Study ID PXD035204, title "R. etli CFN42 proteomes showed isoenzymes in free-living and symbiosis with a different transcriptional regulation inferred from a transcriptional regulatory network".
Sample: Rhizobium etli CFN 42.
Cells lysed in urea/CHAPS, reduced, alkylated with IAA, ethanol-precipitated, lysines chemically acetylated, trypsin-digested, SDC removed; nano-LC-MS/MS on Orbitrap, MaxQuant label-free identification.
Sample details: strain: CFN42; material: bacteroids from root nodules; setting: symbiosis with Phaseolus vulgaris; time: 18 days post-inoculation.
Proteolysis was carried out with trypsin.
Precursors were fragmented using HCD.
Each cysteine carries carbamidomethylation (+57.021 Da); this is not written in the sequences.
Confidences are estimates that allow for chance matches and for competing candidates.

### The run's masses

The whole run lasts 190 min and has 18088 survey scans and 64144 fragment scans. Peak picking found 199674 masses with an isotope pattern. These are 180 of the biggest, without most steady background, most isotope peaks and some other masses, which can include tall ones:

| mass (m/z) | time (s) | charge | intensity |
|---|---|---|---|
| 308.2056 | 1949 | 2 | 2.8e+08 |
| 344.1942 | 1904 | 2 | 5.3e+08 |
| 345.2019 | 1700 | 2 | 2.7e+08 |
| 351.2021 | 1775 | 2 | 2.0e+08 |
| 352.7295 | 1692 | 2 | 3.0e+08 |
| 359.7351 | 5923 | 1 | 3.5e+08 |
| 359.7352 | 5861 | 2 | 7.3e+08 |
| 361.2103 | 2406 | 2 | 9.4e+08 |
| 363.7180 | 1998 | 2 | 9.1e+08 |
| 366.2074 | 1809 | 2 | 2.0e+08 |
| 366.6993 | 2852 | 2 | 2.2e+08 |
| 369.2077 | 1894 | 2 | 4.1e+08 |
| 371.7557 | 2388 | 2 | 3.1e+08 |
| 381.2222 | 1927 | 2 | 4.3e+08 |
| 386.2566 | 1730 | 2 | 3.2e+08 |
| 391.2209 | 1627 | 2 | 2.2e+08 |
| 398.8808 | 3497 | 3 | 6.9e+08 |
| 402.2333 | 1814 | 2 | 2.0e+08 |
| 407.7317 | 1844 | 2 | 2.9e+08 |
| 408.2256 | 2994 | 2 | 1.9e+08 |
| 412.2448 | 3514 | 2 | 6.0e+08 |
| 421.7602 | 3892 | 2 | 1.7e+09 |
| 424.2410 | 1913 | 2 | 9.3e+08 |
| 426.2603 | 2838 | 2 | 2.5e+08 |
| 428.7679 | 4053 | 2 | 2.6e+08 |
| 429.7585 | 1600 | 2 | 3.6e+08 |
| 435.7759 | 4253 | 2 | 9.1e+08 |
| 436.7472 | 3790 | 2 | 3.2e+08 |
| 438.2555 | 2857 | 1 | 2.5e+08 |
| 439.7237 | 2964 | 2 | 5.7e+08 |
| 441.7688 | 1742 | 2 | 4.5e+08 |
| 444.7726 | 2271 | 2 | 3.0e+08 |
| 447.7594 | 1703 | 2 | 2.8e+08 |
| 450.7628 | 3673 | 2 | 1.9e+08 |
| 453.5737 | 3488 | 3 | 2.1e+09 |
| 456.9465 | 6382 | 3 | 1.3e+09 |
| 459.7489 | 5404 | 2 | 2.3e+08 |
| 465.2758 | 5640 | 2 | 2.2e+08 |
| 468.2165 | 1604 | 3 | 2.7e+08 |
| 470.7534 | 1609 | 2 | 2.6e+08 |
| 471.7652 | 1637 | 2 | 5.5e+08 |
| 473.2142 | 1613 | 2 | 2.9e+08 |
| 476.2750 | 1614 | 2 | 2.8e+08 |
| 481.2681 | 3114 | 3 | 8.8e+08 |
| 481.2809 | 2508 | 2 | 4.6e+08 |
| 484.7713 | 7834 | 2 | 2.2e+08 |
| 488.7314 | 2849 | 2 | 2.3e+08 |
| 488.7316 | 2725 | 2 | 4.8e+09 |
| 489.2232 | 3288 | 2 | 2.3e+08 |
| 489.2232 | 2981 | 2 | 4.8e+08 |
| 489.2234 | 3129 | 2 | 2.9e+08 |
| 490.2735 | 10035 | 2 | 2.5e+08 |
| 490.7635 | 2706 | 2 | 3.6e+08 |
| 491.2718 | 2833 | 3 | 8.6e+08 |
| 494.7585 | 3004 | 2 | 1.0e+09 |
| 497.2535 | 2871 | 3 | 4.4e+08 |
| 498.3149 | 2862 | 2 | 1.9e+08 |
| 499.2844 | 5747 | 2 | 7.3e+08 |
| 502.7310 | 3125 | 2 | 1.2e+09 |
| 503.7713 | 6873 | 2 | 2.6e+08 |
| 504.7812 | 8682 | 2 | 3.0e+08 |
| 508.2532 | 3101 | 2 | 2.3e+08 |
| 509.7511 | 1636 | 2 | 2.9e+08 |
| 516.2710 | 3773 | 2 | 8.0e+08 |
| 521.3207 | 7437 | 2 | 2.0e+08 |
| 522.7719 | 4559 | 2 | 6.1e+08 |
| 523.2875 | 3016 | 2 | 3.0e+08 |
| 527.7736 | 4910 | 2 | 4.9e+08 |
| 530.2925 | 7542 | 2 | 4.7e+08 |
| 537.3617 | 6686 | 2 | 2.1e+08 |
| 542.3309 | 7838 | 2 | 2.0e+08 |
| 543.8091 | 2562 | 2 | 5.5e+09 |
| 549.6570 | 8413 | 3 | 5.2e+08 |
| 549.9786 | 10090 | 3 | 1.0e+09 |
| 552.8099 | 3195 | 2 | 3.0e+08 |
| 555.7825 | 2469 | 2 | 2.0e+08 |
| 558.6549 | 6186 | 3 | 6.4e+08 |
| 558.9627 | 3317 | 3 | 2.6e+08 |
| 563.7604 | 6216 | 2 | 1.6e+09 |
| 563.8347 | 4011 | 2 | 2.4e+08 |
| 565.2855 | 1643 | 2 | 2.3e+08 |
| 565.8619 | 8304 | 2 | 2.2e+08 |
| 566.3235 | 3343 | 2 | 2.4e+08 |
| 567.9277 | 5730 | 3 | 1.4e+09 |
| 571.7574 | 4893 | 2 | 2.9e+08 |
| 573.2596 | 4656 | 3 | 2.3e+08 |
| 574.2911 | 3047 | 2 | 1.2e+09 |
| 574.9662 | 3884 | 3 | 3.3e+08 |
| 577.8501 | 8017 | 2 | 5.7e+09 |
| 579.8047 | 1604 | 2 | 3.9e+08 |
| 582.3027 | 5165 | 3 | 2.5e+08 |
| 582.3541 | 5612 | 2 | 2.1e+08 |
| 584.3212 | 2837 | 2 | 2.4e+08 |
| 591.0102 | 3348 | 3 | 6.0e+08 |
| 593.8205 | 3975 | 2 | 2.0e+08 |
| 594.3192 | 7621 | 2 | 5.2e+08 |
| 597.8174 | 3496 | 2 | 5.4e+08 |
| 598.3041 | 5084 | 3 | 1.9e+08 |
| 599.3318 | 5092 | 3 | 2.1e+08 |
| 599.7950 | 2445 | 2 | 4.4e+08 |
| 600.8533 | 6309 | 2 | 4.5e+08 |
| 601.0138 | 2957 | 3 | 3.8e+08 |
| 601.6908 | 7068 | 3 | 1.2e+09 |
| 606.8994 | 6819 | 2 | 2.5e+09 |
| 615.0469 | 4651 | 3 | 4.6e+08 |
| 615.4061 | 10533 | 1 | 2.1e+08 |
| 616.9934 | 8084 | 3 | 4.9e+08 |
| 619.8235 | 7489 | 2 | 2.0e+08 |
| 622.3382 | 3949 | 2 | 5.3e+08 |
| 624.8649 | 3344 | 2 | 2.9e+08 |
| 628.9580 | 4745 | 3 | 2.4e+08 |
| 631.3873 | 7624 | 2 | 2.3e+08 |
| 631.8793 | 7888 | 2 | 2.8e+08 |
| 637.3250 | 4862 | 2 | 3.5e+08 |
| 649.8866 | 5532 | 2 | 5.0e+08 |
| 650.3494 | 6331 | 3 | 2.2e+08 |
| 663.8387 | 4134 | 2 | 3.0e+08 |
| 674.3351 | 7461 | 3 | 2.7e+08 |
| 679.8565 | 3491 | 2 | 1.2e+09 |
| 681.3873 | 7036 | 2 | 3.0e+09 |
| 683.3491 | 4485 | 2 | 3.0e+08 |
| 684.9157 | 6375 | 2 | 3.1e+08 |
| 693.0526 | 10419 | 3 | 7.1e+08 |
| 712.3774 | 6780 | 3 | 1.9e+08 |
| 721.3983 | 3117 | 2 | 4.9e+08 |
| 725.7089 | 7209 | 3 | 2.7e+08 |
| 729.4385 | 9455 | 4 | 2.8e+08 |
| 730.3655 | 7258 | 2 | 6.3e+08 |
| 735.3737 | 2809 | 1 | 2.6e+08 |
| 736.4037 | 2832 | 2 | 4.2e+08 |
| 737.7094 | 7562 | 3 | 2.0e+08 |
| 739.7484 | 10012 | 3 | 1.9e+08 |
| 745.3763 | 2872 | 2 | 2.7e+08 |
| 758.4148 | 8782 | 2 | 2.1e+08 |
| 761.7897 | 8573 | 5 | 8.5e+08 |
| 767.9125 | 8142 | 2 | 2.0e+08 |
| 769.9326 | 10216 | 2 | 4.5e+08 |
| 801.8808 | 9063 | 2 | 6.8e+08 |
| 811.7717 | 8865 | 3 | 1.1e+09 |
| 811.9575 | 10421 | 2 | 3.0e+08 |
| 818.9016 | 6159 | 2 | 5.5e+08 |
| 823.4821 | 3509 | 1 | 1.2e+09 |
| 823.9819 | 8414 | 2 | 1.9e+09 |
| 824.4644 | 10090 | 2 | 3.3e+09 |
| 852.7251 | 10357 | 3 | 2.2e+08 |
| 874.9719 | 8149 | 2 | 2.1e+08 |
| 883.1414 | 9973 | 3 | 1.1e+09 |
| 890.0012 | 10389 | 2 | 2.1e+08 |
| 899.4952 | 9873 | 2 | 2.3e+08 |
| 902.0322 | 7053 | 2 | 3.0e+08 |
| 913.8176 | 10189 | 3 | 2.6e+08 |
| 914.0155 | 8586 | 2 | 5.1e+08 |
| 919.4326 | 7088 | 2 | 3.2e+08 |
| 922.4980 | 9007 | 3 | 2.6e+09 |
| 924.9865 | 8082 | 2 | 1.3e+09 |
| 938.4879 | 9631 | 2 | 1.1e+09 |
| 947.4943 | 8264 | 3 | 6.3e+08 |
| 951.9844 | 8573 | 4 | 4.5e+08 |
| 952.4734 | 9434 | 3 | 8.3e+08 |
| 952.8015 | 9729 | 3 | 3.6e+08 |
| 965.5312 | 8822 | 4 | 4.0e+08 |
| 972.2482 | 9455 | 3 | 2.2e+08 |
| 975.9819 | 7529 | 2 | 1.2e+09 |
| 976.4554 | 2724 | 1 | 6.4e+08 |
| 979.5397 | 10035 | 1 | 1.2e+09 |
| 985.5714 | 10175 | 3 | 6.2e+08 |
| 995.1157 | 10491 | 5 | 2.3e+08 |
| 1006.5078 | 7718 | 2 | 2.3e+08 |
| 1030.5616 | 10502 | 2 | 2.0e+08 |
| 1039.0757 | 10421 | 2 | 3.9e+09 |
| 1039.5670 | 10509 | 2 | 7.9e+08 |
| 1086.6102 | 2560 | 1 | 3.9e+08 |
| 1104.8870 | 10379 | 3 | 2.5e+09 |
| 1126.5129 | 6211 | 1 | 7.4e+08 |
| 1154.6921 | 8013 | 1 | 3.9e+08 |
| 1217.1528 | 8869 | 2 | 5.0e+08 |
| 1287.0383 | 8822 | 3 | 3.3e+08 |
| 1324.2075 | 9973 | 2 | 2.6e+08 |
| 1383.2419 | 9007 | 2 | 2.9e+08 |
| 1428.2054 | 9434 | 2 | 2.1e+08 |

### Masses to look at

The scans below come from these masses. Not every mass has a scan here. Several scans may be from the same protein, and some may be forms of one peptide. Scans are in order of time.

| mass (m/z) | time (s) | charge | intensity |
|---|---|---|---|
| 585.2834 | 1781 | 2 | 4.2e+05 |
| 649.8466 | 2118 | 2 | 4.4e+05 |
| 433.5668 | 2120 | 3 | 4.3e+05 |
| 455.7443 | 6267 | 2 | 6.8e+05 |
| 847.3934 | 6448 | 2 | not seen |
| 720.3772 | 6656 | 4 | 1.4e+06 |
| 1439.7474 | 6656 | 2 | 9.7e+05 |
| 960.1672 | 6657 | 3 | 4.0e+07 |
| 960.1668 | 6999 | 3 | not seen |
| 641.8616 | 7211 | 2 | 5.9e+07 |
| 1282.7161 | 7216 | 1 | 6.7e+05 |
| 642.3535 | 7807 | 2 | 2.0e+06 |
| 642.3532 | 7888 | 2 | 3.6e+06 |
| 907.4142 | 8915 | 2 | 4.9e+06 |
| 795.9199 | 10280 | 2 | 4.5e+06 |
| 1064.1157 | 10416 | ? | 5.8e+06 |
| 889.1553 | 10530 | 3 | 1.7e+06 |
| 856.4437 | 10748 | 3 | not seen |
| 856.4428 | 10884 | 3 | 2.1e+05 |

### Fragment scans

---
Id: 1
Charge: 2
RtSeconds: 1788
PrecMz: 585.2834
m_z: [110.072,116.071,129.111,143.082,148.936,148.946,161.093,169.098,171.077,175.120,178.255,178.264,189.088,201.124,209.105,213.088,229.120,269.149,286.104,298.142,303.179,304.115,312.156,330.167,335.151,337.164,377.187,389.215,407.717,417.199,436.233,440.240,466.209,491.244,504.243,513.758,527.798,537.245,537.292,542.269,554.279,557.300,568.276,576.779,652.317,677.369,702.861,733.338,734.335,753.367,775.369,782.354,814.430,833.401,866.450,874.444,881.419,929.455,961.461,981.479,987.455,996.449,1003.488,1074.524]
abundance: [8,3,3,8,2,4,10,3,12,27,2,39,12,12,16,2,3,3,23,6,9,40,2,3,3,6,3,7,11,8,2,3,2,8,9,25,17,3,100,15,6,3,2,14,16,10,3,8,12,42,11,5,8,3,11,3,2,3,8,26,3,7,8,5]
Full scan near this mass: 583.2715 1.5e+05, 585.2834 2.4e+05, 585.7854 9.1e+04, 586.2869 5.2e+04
Best candidate: not identified

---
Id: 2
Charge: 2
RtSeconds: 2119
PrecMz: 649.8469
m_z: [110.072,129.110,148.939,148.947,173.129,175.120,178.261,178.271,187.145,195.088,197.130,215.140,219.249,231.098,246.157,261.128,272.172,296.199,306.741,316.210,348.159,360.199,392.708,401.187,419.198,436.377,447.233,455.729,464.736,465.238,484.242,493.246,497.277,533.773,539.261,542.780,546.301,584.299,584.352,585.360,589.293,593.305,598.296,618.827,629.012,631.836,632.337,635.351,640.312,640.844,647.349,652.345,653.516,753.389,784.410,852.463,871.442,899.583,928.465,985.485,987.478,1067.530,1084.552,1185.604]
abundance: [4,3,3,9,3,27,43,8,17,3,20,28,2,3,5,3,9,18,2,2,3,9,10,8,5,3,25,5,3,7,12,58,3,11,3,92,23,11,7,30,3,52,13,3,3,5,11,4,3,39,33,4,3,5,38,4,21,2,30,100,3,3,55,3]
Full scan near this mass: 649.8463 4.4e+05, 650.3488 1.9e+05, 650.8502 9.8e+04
Best candidate: LTVGGSHTVSGQR
Reliability: 0.99
Peaks accounted for:
  985.485 y10
  542.780 y11++
  493.246 y10++
  1084.552 y11
  593.305 y12++
  640.844 precursor-H2O++
  784.410 y7
  647.349 y6
  928.465 y9
  215.140 b2
  175.120 y1
  447.233 y4
  546.301 y5
  871.442 y8
  197.130 b2-H2O
  296.199 b3-H2O
  187.145 a2
  484.242 y10-H2O++
  533.773 y11-H2O++
  584.299 y12-H2O++
  392.708 y7++
  360.199 y3
  455.729 y9-H2O++
  753.389 b8
  852.463 b9
  110.072 imm H
  652.345 b7
  464.736 y9++
  1185.604 y12
  1067.530 y11-NH3
  497.277 b6-H2O

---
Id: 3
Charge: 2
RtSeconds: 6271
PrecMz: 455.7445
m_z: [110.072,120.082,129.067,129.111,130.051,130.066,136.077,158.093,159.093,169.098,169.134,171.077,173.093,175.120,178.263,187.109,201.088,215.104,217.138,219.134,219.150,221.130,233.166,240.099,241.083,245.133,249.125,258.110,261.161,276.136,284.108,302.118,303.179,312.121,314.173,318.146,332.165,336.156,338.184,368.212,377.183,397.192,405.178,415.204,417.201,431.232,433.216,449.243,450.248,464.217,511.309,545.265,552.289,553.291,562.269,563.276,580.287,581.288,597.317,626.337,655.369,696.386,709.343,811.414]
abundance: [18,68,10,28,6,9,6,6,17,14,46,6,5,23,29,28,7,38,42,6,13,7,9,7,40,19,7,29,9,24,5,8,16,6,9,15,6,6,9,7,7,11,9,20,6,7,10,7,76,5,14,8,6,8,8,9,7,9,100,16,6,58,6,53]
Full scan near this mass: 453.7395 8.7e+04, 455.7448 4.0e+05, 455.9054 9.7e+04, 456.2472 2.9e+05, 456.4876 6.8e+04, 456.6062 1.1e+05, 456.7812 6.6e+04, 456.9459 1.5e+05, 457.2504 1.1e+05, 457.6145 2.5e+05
Best candidate: VDVFFAGR
Reliability: 0.99
Peaks accounted for:
  597.317 y5
  450.248 y4
  120.082 imm F
  696.386 y6
  811.414 y7
  215.104 b2
  187.109 a2
  276.136 int. FAG
  175.120 y1
  303.179 y3
  129.067 int. AG
  314.173 b3
  580.287 y5-NH3
  158.093 y1-NH3

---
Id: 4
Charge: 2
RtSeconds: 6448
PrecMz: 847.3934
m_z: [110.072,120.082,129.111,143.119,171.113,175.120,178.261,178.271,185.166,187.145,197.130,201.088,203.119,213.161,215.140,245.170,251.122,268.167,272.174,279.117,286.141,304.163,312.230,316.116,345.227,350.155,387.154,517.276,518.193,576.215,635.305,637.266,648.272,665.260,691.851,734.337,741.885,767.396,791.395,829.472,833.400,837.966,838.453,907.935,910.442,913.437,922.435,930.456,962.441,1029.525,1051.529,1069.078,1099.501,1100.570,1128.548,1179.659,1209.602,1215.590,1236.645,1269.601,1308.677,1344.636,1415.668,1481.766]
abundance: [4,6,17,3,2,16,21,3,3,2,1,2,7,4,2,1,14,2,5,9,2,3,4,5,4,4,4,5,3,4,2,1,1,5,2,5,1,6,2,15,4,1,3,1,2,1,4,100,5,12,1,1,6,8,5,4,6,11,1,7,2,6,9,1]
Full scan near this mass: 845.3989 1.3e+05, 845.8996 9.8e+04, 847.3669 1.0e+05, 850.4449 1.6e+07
Best candidate: FMAEDAVPVATEEER
Reliability: 0.99
Peaks accounted for:
  930.456 y8
  175.120 y1
  251.122 a2
  1029.525 y9
  1215.590 y11
  279.117 b2
  1415.668 y13
  1100.570 y10
  1344.636 y12
  120.082 imm F
  665.260 b6
  734.337 y6
  316.116 int. AED
  350.155 b3
  387.154 int. AEDA
  576.215 b5-H2O
  833.400 y7
  304.163 y2
  143.119 int. AV-CO
  268.167 int. AVP
  286.141 int. DAV
  201.088 int. AE
  171.113 int. AV
  637.266 a6
  913.437 y8-NH3
  197.130 int. VP

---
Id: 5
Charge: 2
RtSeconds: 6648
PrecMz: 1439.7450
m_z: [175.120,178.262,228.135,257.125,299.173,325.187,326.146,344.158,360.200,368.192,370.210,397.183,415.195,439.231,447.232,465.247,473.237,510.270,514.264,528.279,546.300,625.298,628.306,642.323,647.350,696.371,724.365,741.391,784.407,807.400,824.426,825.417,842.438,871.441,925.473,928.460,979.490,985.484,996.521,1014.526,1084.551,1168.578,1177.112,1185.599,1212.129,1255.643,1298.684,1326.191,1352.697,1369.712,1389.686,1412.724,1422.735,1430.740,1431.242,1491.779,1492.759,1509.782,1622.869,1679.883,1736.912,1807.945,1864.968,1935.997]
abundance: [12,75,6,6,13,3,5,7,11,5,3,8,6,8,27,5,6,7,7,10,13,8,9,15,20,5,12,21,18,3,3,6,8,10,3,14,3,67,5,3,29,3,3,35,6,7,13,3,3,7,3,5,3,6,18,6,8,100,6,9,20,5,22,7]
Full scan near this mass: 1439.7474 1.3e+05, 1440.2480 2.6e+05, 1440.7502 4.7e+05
Relative to scan 2, the neutral mass is about 1579.80 Da heavier. Recurring here: that scan's y5, y6, y7, y8, y9, y10, y11 and y12.
Best candidate: INAASANVTTAGAGGLPNLTVGGSHTVSGQR
Reliability: 0.99
Peaks accounted for:
  1509.782 y15
  985.484 y10
  1185.599 y12
  1084.551 y11
  447.232 y4
  1864.968 y20
  741.391 b8
  1736.912 y18
  647.350 y6
  1431.242 precursor-NH3++
  784.407 y7
  642.323 b7
  928.460 y9
  299.173 b3
  1298.684 y13
  546.300 y5
  724.365 b8-NH3
  175.120 y1
  360.200 y3
  871.441 y8
  528.279 b6
  1679.883 y17
  1492.759 y15-NH3
  439.231 b5-H2O
  625.298 b7-NH3
  842.438 b9
  1369.712 b16
  1935.997 y21
  344.158 int. NAAS
  510.270 b6-H2O
  825.417 b9-NH3
  228.135 b2
  1622.869 y16
  1430.740 precursor-H2O++
  257.125 int. NAA
  1491.779 y15-H2O
  1807.945 y19
  326.146 int. SHT
  1412.724 y14
  996.521 b11-H2O
  325.187 int. LPN
  824.426 b9-H2O
  925.473 b10-H2O
  1326.191 y29++
  1014.526 b11
  370.210 b4
  1168.578 y12-NH3
  1352.697 b30++

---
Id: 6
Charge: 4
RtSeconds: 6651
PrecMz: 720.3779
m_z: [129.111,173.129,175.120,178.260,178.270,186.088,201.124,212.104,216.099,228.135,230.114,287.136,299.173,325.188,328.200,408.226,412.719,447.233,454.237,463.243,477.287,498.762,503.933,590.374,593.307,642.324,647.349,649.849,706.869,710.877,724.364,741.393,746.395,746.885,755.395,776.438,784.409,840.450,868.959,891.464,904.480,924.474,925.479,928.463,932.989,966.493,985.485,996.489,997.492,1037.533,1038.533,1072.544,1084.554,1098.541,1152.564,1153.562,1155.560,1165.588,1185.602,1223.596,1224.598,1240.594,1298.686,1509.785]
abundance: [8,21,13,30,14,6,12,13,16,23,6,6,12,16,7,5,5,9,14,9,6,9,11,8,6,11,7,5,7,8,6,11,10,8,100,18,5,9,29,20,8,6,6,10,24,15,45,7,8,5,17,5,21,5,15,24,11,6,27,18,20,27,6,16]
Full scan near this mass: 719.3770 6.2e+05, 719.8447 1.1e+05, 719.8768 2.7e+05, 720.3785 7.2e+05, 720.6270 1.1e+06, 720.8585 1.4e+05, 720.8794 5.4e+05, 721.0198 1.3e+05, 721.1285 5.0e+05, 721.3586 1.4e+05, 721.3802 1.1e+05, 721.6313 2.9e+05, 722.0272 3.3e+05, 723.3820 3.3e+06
The same neutral mass as scan 5, in a different charge state and at about the same time. Recurring here: that scan's y6, y7, y9, y10, y11, y12, y13 and y15.
Best candidate: INAASANVTTAGAGGLPNLTVGGSHTVSGQR
Reliability: 0.99
Peaks accounted for:
  755.395 y15++
  985.485 y10
  868.959 y18++
  1185.602 y12
  932.989 y20++
  228.135 b2
  1084.554 y11
  173.129 int. VT-CO
  1509.785 y15
  325.188 int. LPN
  212.104 int. PN
  175.120 y1
  201.124 int. VT
  299.173 b3
  642.324 b7
  503.933 y15+++
  741.393 b8
  928.463 y9
  746.395 y24+++
  840.450 y17++
  447.233 y4
  997.492 b11-NH3
  904.480 y19++
  746.885 y15-NH3++
  706.869 y14++
  647.349 y6
  925.479 b10-H2O
  593.307 y12++
  924.474 y20-NH3++
  230.114 int. AAS
  186.088 int. NA
  1298.686 y13
  724.364 b8-NH3
  649.849 y13++
  784.409 y7

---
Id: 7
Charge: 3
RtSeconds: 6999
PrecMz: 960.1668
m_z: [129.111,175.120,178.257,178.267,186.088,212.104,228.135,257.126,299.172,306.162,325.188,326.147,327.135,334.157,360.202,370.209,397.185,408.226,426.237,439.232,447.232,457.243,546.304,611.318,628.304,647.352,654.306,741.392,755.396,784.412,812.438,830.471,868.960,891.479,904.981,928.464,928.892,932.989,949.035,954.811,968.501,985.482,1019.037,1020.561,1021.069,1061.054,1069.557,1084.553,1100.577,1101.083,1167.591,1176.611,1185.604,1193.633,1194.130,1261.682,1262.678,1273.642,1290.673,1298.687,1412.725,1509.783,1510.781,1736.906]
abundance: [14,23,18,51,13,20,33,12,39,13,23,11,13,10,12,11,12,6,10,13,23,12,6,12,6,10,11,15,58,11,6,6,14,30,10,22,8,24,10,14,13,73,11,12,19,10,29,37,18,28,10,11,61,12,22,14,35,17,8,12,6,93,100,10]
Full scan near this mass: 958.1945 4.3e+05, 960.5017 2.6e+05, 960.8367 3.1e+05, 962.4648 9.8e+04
The same neutral mass as scan 5, in a different charge state, but 6 min later. Recurring here: scan 5's y9, y10, y11, y12, y13, y14, y15 and y18.
Best candidate: INAASANVTTAGAGGLPNLTVGGSHTVSGQR
Reliability: 0.99
Peaks accounted for:
  1510.781 y15 13C
  1509.783 y15
  985.482 y10
  1185.604 y12
  755.396 y15++
  299.172 b3
  1084.553 y11
  228.135 b2
  1069.557 y23++
  932.989 y20++
  325.188 int. LPN
  447.232 y4
  175.120 y1
  928.464 y9
  212.104 int. PN
  741.392 b8
  868.960 y18++
  439.232 b5-H2O
  968.501 y21++
  186.088 int. NA
  1298.687 y13
  257.126 int. NAA
  457.243 b5
  360.202 y3
  326.147 int. SHT
  1019.037 y22++
  370.209 b4
  784.412 y7
  1736.906 y18
  1167.591 y12-H2O
  647.352 y6
  426.237 int. PNLT
  1290.673 y28++
  1412.725 y14
  546.304 y5

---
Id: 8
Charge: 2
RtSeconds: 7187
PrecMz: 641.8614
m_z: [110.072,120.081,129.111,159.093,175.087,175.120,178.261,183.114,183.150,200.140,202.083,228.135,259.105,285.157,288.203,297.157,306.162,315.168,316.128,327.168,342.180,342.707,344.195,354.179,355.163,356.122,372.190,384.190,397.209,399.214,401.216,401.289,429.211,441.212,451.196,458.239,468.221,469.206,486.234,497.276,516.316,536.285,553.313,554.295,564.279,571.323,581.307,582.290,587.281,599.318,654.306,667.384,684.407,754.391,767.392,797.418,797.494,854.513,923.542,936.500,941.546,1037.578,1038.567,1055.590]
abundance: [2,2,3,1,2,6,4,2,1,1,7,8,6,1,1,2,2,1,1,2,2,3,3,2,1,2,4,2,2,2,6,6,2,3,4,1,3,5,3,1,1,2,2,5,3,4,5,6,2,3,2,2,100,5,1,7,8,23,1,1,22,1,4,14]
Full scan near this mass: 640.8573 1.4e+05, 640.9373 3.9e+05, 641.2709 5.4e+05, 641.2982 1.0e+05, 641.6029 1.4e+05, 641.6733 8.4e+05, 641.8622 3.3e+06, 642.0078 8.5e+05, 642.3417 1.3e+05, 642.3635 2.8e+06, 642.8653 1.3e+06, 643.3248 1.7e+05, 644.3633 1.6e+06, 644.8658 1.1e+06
Best candidate: GGINSGIPADLIR
Reliability: 0.99
Peaks accounted for:
  684.407 y6
  854.513 y8
  941.546 y9
  1055.590 y10
  228.135 b3
  797.494 y7
  202.083 int. NS
  401.289 y3
  582.290 b7-NH3
  259.105 int. NSG
  175.120 y1
  469.206 b6-NH3
  581.307 b7-H2O
  372.190 int. GINS
  1038.567 y10-NH3
  571.323 a7
  599.318 b7
  468.221 b6-H2O
  486.234 b6
  342.707 y6++
  429.211 b5
  297.157 int. INS-H2O
  342.180 b4
  667.384 y6-NH3
  397.209 int. IPAD
  516.316 y4
  923.542 y9-H2O
  1037.578 y10-H2O
  458.239 a6
  288.203 y2
  315.168 int. INS
  285.157 int. GIN
  200.140 a3
Probably co-isolated: HPYTAALLSATPIADPER [z=3] - y3 401.216, y5 587.281, b7 754.391, y7 797.418

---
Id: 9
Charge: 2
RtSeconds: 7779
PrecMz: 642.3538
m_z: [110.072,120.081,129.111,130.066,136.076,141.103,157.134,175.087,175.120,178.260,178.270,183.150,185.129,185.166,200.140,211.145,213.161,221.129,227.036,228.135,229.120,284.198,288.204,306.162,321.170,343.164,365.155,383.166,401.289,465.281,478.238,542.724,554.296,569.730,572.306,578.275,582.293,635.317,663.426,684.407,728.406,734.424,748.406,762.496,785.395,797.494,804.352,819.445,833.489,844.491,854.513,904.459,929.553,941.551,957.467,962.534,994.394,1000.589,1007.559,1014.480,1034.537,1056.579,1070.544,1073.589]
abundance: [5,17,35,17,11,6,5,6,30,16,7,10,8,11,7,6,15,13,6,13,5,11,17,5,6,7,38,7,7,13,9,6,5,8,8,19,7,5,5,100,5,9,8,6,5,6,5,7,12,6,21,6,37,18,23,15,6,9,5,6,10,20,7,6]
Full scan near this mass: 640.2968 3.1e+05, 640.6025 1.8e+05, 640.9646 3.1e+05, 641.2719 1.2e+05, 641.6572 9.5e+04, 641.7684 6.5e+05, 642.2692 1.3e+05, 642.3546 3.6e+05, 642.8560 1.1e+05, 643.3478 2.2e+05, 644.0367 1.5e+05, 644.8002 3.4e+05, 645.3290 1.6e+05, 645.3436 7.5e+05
Relative to scan 8, this peptide measures about 0.98 Da heavier. Shared peaks include scan 8's b3, y1, y2, y3, y6, y7, y8 and y9. Moved by the same mass: that scan's b4 to 343.164, y10 to 1056.579.
Best candidate: GGIN(deam)SGIPADLIR
Reliability: 0.99
Peaks accounted for:
  684.407 y6
  175.120 y1
  854.513 y8
  1056.579 y10
  941.551 y9
  288.204 y2
  228.135 b3
  200.140 a3
  401.289 y3
  582.293 b7-H2O
  343.164 b4
  797.494 y7

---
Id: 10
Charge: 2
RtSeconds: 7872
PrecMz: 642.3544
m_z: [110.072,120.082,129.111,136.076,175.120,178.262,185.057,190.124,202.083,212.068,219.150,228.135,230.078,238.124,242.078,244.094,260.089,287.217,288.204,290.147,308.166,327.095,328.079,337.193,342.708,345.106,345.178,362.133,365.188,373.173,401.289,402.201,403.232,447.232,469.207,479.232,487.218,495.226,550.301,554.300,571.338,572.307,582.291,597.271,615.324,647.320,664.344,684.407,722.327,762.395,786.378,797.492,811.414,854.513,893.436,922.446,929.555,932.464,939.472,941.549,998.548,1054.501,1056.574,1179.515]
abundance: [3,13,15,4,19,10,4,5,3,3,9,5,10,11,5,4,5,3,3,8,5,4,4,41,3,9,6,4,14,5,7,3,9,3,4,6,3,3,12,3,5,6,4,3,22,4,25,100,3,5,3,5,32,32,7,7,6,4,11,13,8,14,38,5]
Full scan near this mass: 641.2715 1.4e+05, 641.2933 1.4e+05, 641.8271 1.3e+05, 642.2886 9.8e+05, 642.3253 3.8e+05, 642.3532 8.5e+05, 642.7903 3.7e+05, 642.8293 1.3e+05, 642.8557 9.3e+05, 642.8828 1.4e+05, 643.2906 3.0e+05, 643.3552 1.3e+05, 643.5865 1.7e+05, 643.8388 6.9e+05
Same precursor as scan 9, but 2 min later. The peaks in common include scan 9's y1, y2, y3, y6, y7, y8, y9 and y10.
Best candidate: GGIN(deam)SGIPADLIR
Reliability: 0.99
Peaks accounted for:
  684.407 y6
  1056.574 y10
  854.513 y8
  175.120 y1
  941.549 y9
  401.289 y3
  373.173 int. GIN(deam)S
  260.089 int. N(deam)SG
  242.078 int. N(deam)SG-H2O
  228.135 b3
  797.492 y7
  469.207 b6-H2O
  582.291 b7-H2O
  342.708 y6++
  288.204 y2
  487.218 b6

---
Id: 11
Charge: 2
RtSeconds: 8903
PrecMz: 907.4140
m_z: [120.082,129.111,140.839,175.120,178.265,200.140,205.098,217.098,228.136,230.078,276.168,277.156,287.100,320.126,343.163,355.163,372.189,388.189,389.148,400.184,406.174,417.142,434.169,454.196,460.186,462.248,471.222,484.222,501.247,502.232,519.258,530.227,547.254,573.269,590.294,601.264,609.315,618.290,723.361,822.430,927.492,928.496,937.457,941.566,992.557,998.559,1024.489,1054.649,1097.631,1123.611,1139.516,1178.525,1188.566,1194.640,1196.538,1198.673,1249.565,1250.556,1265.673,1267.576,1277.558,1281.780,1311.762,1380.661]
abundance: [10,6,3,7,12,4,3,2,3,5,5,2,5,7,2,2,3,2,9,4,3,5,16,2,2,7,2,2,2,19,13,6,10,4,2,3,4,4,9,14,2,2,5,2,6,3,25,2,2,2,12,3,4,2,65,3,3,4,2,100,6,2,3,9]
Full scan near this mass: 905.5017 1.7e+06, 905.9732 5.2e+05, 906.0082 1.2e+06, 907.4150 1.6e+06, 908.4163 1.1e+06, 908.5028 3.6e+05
Best candidate: FGDNIAGDSDVNFWTR
Reliability: 0.99
Peaks accounted for:
  1267.576 y11
  1196.538 y10
  1024.489 y8
  434.169 b4
  822.430 y6
  519.258 a5
  1139.516 y9
  547.254 b5
  120.082 imm F
  1380.661 y12
  723.361 y5
  462.248 y3
  175.120 y1
  320.126 b3
  530.227 b5-NH3
  937.457 y7
  417.142 b4-NH3
  287.100 int. GDN
  230.078 int. DN
  276.168 y2
  609.315 y4
  200.140 int. NI-CO
  618.290 b6
  400.184 int. GDNI
  1250.556 y11-NH3
  1249.565 y11-H2O
  406.174 a4
  228.136 int. NI
  601.264 b6-NH3
  205.098 b2
  1178.525 y10-H2O
  590.294 a6
  343.163 int. DNI

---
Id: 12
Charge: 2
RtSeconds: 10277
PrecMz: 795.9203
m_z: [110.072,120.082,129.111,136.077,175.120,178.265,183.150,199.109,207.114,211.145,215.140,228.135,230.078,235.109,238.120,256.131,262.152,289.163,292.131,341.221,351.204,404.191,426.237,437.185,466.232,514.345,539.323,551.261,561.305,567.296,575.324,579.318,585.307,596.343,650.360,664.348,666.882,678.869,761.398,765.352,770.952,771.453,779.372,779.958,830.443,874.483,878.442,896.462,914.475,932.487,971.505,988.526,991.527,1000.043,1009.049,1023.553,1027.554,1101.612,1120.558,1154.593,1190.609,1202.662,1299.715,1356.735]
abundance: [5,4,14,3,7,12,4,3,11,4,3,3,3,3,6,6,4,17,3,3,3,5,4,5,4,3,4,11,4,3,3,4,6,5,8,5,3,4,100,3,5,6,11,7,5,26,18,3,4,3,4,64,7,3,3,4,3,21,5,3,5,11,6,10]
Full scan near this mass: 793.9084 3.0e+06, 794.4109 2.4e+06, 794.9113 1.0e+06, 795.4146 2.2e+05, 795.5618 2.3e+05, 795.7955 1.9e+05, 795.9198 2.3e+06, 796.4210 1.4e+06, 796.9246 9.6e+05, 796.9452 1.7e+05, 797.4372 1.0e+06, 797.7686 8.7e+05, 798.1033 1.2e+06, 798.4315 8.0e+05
Best candidate: SFGPTLNLPIFDGGR
Reliability: 0.99
Peaks accounted for:
  761.398 y7
  988.526 y9
  874.483 y8
  1101.612 y10
  289.163 y3
  551.261 y5
  1202.662 y11
  207.114 a2
  1356.735 y13
  650.360 y12++
  175.120 y1
  256.131 int. GPT
  1299.715 y12
  585.307 b6-H2O
  238.120 int. GPT-H2O
  664.348 y6
  404.191 y4
  830.443 b8
  211.145 int. LP
  426.237 int. PTLN
  120.082 imm F
  971.505 y9-NH3
  678.869 y13++
  1023.553 b10-NH3
  183.150 int. LP-CO
  539.323 int. PTLNL
  235.109 b2
  228.135 int. LN
  341.221 int. LNL
  215.140 int. TL
  292.131 b3
  230.078 int. DGG
  199.109 int. PT

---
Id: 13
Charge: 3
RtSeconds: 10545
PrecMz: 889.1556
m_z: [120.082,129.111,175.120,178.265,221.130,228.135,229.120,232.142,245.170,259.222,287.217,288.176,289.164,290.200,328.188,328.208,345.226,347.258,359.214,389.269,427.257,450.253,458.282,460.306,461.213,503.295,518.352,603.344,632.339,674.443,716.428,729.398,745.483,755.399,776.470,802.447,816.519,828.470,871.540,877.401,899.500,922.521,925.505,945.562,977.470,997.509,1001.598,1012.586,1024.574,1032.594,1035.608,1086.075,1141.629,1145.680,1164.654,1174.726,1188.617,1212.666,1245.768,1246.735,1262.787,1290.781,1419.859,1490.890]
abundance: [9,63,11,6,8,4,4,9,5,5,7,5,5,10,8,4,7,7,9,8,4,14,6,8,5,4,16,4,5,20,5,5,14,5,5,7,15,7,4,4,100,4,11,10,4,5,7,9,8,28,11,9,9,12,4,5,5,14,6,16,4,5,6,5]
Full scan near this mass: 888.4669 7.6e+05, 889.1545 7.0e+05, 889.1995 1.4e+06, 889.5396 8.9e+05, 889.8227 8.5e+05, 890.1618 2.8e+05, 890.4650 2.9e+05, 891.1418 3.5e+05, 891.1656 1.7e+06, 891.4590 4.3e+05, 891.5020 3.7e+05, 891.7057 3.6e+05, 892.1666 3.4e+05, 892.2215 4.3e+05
Best candidate: LDVVQAEGLVQSTLAEIPGLETNIR
Reliability: 0.99
Peaks accounted for:
  899.500 y8
  450.253 y8++
  1212.666 y11
  175.120 y1
  925.505 b9
  1012.586 y9
  1141.629 y10
  328.188 b3
  1024.574 b10
  802.447 y7
  755.399 b7
  632.339 y5
  229.120 b2
  503.295 y4
  427.257 b4

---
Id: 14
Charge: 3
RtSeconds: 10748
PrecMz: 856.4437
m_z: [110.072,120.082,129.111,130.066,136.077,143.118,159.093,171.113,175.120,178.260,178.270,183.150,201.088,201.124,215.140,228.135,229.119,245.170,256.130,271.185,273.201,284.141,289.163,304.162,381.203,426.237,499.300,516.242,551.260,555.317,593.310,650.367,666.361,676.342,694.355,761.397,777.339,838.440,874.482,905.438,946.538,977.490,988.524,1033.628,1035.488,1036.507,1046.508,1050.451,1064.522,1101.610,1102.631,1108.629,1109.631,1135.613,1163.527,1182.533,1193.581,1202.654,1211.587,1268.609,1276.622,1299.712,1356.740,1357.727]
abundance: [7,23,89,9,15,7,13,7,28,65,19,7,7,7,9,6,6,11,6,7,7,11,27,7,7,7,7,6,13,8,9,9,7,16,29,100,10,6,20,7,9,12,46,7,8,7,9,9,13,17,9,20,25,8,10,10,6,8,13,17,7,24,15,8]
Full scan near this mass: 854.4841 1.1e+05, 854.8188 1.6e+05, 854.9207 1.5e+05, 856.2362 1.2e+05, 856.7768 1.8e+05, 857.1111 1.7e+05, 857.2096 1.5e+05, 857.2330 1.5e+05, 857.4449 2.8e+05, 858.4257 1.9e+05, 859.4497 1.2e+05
Compared with scan 12, this peptide measures about 976.48 Da heavier. Shared peaks include scan 12's y5, y7, y8, y9, y10, y11, y12 and y13. Shifted by that mass: scan 12's b2 to 1211.587 (b11 here), b3 to 1268.609 (b12 here).
Best candidate: GIHGDLTPWSFGPTLNLPIFDGGR
Reliability: 0.99
Peaks accounted for:
  761.397 y7
  988.524 y9
  694.355 b7
  175.120 y1
  289.163 y3
  1299.712 y12
  120.082 imm F
  874.482 y8
  1268.609 b12
  1101.610 y10
  676.342 b7-H2O
  1356.740 y13
  1064.522 b10
  1211.587 b11
  551.260 y5
  159.093 imm W
  977.490 b9
  284.141 int. PW
  1046.508 b10-H2O
  215.140 int. LT
  593.310 b6
  1202.654 y11
  110.072 imm H
  143.118 a2
  381.203 y7++
  201.124 int. DL-CO
  426.237 int. PTLN
  171.113 b2
  666.361 a7
  256.130 int. GPT
  1193.581 b11-H2O
  229.119 int. DL
  228.135 int. LN

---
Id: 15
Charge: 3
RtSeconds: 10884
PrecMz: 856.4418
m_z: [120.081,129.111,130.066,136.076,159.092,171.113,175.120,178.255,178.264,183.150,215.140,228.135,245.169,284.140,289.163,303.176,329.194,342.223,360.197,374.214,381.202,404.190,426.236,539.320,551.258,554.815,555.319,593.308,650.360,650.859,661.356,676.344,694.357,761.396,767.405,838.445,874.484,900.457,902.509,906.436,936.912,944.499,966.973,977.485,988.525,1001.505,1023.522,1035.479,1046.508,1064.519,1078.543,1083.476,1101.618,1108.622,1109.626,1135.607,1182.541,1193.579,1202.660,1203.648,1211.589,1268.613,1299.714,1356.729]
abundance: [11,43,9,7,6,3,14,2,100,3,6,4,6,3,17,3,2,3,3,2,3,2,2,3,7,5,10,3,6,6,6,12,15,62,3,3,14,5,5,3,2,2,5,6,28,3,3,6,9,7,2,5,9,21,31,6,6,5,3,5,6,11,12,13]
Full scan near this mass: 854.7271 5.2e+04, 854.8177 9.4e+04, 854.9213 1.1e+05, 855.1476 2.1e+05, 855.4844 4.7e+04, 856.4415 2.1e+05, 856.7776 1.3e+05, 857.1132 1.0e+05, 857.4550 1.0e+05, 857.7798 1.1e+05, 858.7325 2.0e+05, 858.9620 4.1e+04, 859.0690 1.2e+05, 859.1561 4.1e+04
The same precursor as scan 14, but 2 min later. Recurring here: that scan's y7, y7++, y8, y9, y10, y11, y12 and y13.
Best candidate: GIHGDLTPWSFGPTLNLPIFDGGR
Reliability: 0.99
Peaks accounted for:
  761.396 y7
  988.525 y9
  289.163 y3
  694.357 b7
  175.120 y1
  874.484 y8
  1356.729 y13
  1299.714 y12
  676.344 b7-H2O
  1268.613 b12
  120.081 imm F
  1101.618 y10
  1046.508 b10-H2O
  1064.519 b10
  551.258 y5
  159.092 imm W
  650.859 y12++ 13C
  1211.589 b11
  650.360 y12++
  977.485 b9
  215.140 int. LT
  1193.579 b11-H2O
  228.135 int. LN
  171.113 b2
  381.202 y7++
  539.320 int. PTLNL
  1202.660 y11
  593.308 b6
  284.140 int. PW
  426.236 int. PTLN
  404.190 y4

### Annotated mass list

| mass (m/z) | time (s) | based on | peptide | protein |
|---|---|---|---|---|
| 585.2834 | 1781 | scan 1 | unassigned | - |
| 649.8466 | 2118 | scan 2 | LTVGGSHTVSGQR | nodTch |
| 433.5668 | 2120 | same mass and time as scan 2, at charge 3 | LTVGGSHTVSGQR | nodTch |
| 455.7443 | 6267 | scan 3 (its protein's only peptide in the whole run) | VDVFFAGR | Ribose ABC transporter, ATP-binding protein (Q8KL16) (rests on one peptide) |
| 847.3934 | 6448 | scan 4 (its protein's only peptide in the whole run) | FMAEDAVPVATEEER | Uncharacterized protein (Q2K8N4) (rests on one peptide) |
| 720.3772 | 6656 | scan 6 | INAASANVTTAGAGGLPNLTVGGSHTVSGQR | nodTch |
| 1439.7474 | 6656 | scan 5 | INAASANVTTAGAGGLPNLTVGGSHTVSGQR | nodTch |
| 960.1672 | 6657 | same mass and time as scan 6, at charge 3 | INAASANVTTAGAGGLPNLTVGGSHTVSGQR | nodTch |
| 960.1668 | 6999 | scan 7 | INAASANVTTAGAGGLPNLTVGGSHTVSGQR | nodTch |
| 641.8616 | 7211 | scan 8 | GGINSGIPADLIR | nodTch |
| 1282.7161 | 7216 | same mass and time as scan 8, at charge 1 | GGINSGIPADLIR | nodTch |
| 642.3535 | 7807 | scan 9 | GGIN(deam)SGIPADLIR | nodTch |
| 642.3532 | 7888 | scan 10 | GGIN(deam)SGIPADLIR | nodTch |
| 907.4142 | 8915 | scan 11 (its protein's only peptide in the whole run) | FGDNIAGDSDVNFWTR | ropAe (rests on one peptide) |
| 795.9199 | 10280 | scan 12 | SFGPTLNLPIFDGGR | nodTch |
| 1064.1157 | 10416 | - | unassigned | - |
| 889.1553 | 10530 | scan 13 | LDVVQAEGLVQSTLAEIPGLETNIR | nodTch |
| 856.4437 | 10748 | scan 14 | GIHGDLTPWSFGPTLNLPIFDGGR | nodTch |
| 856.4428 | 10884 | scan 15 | GIHGDLTPWSFGPTLNLPIFDGGR | nodTch |

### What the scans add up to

- Scans 2, 5, 6, 7, 8, 9, 10, 12, 13, 14 and 15: 6 peptides of Nodulation protein (Outer membrane efflux protein) (nodTch, Q2K4R6). These scans cover residues 81-111, 212-236, 268-280 and 325-348 of its 478 residues.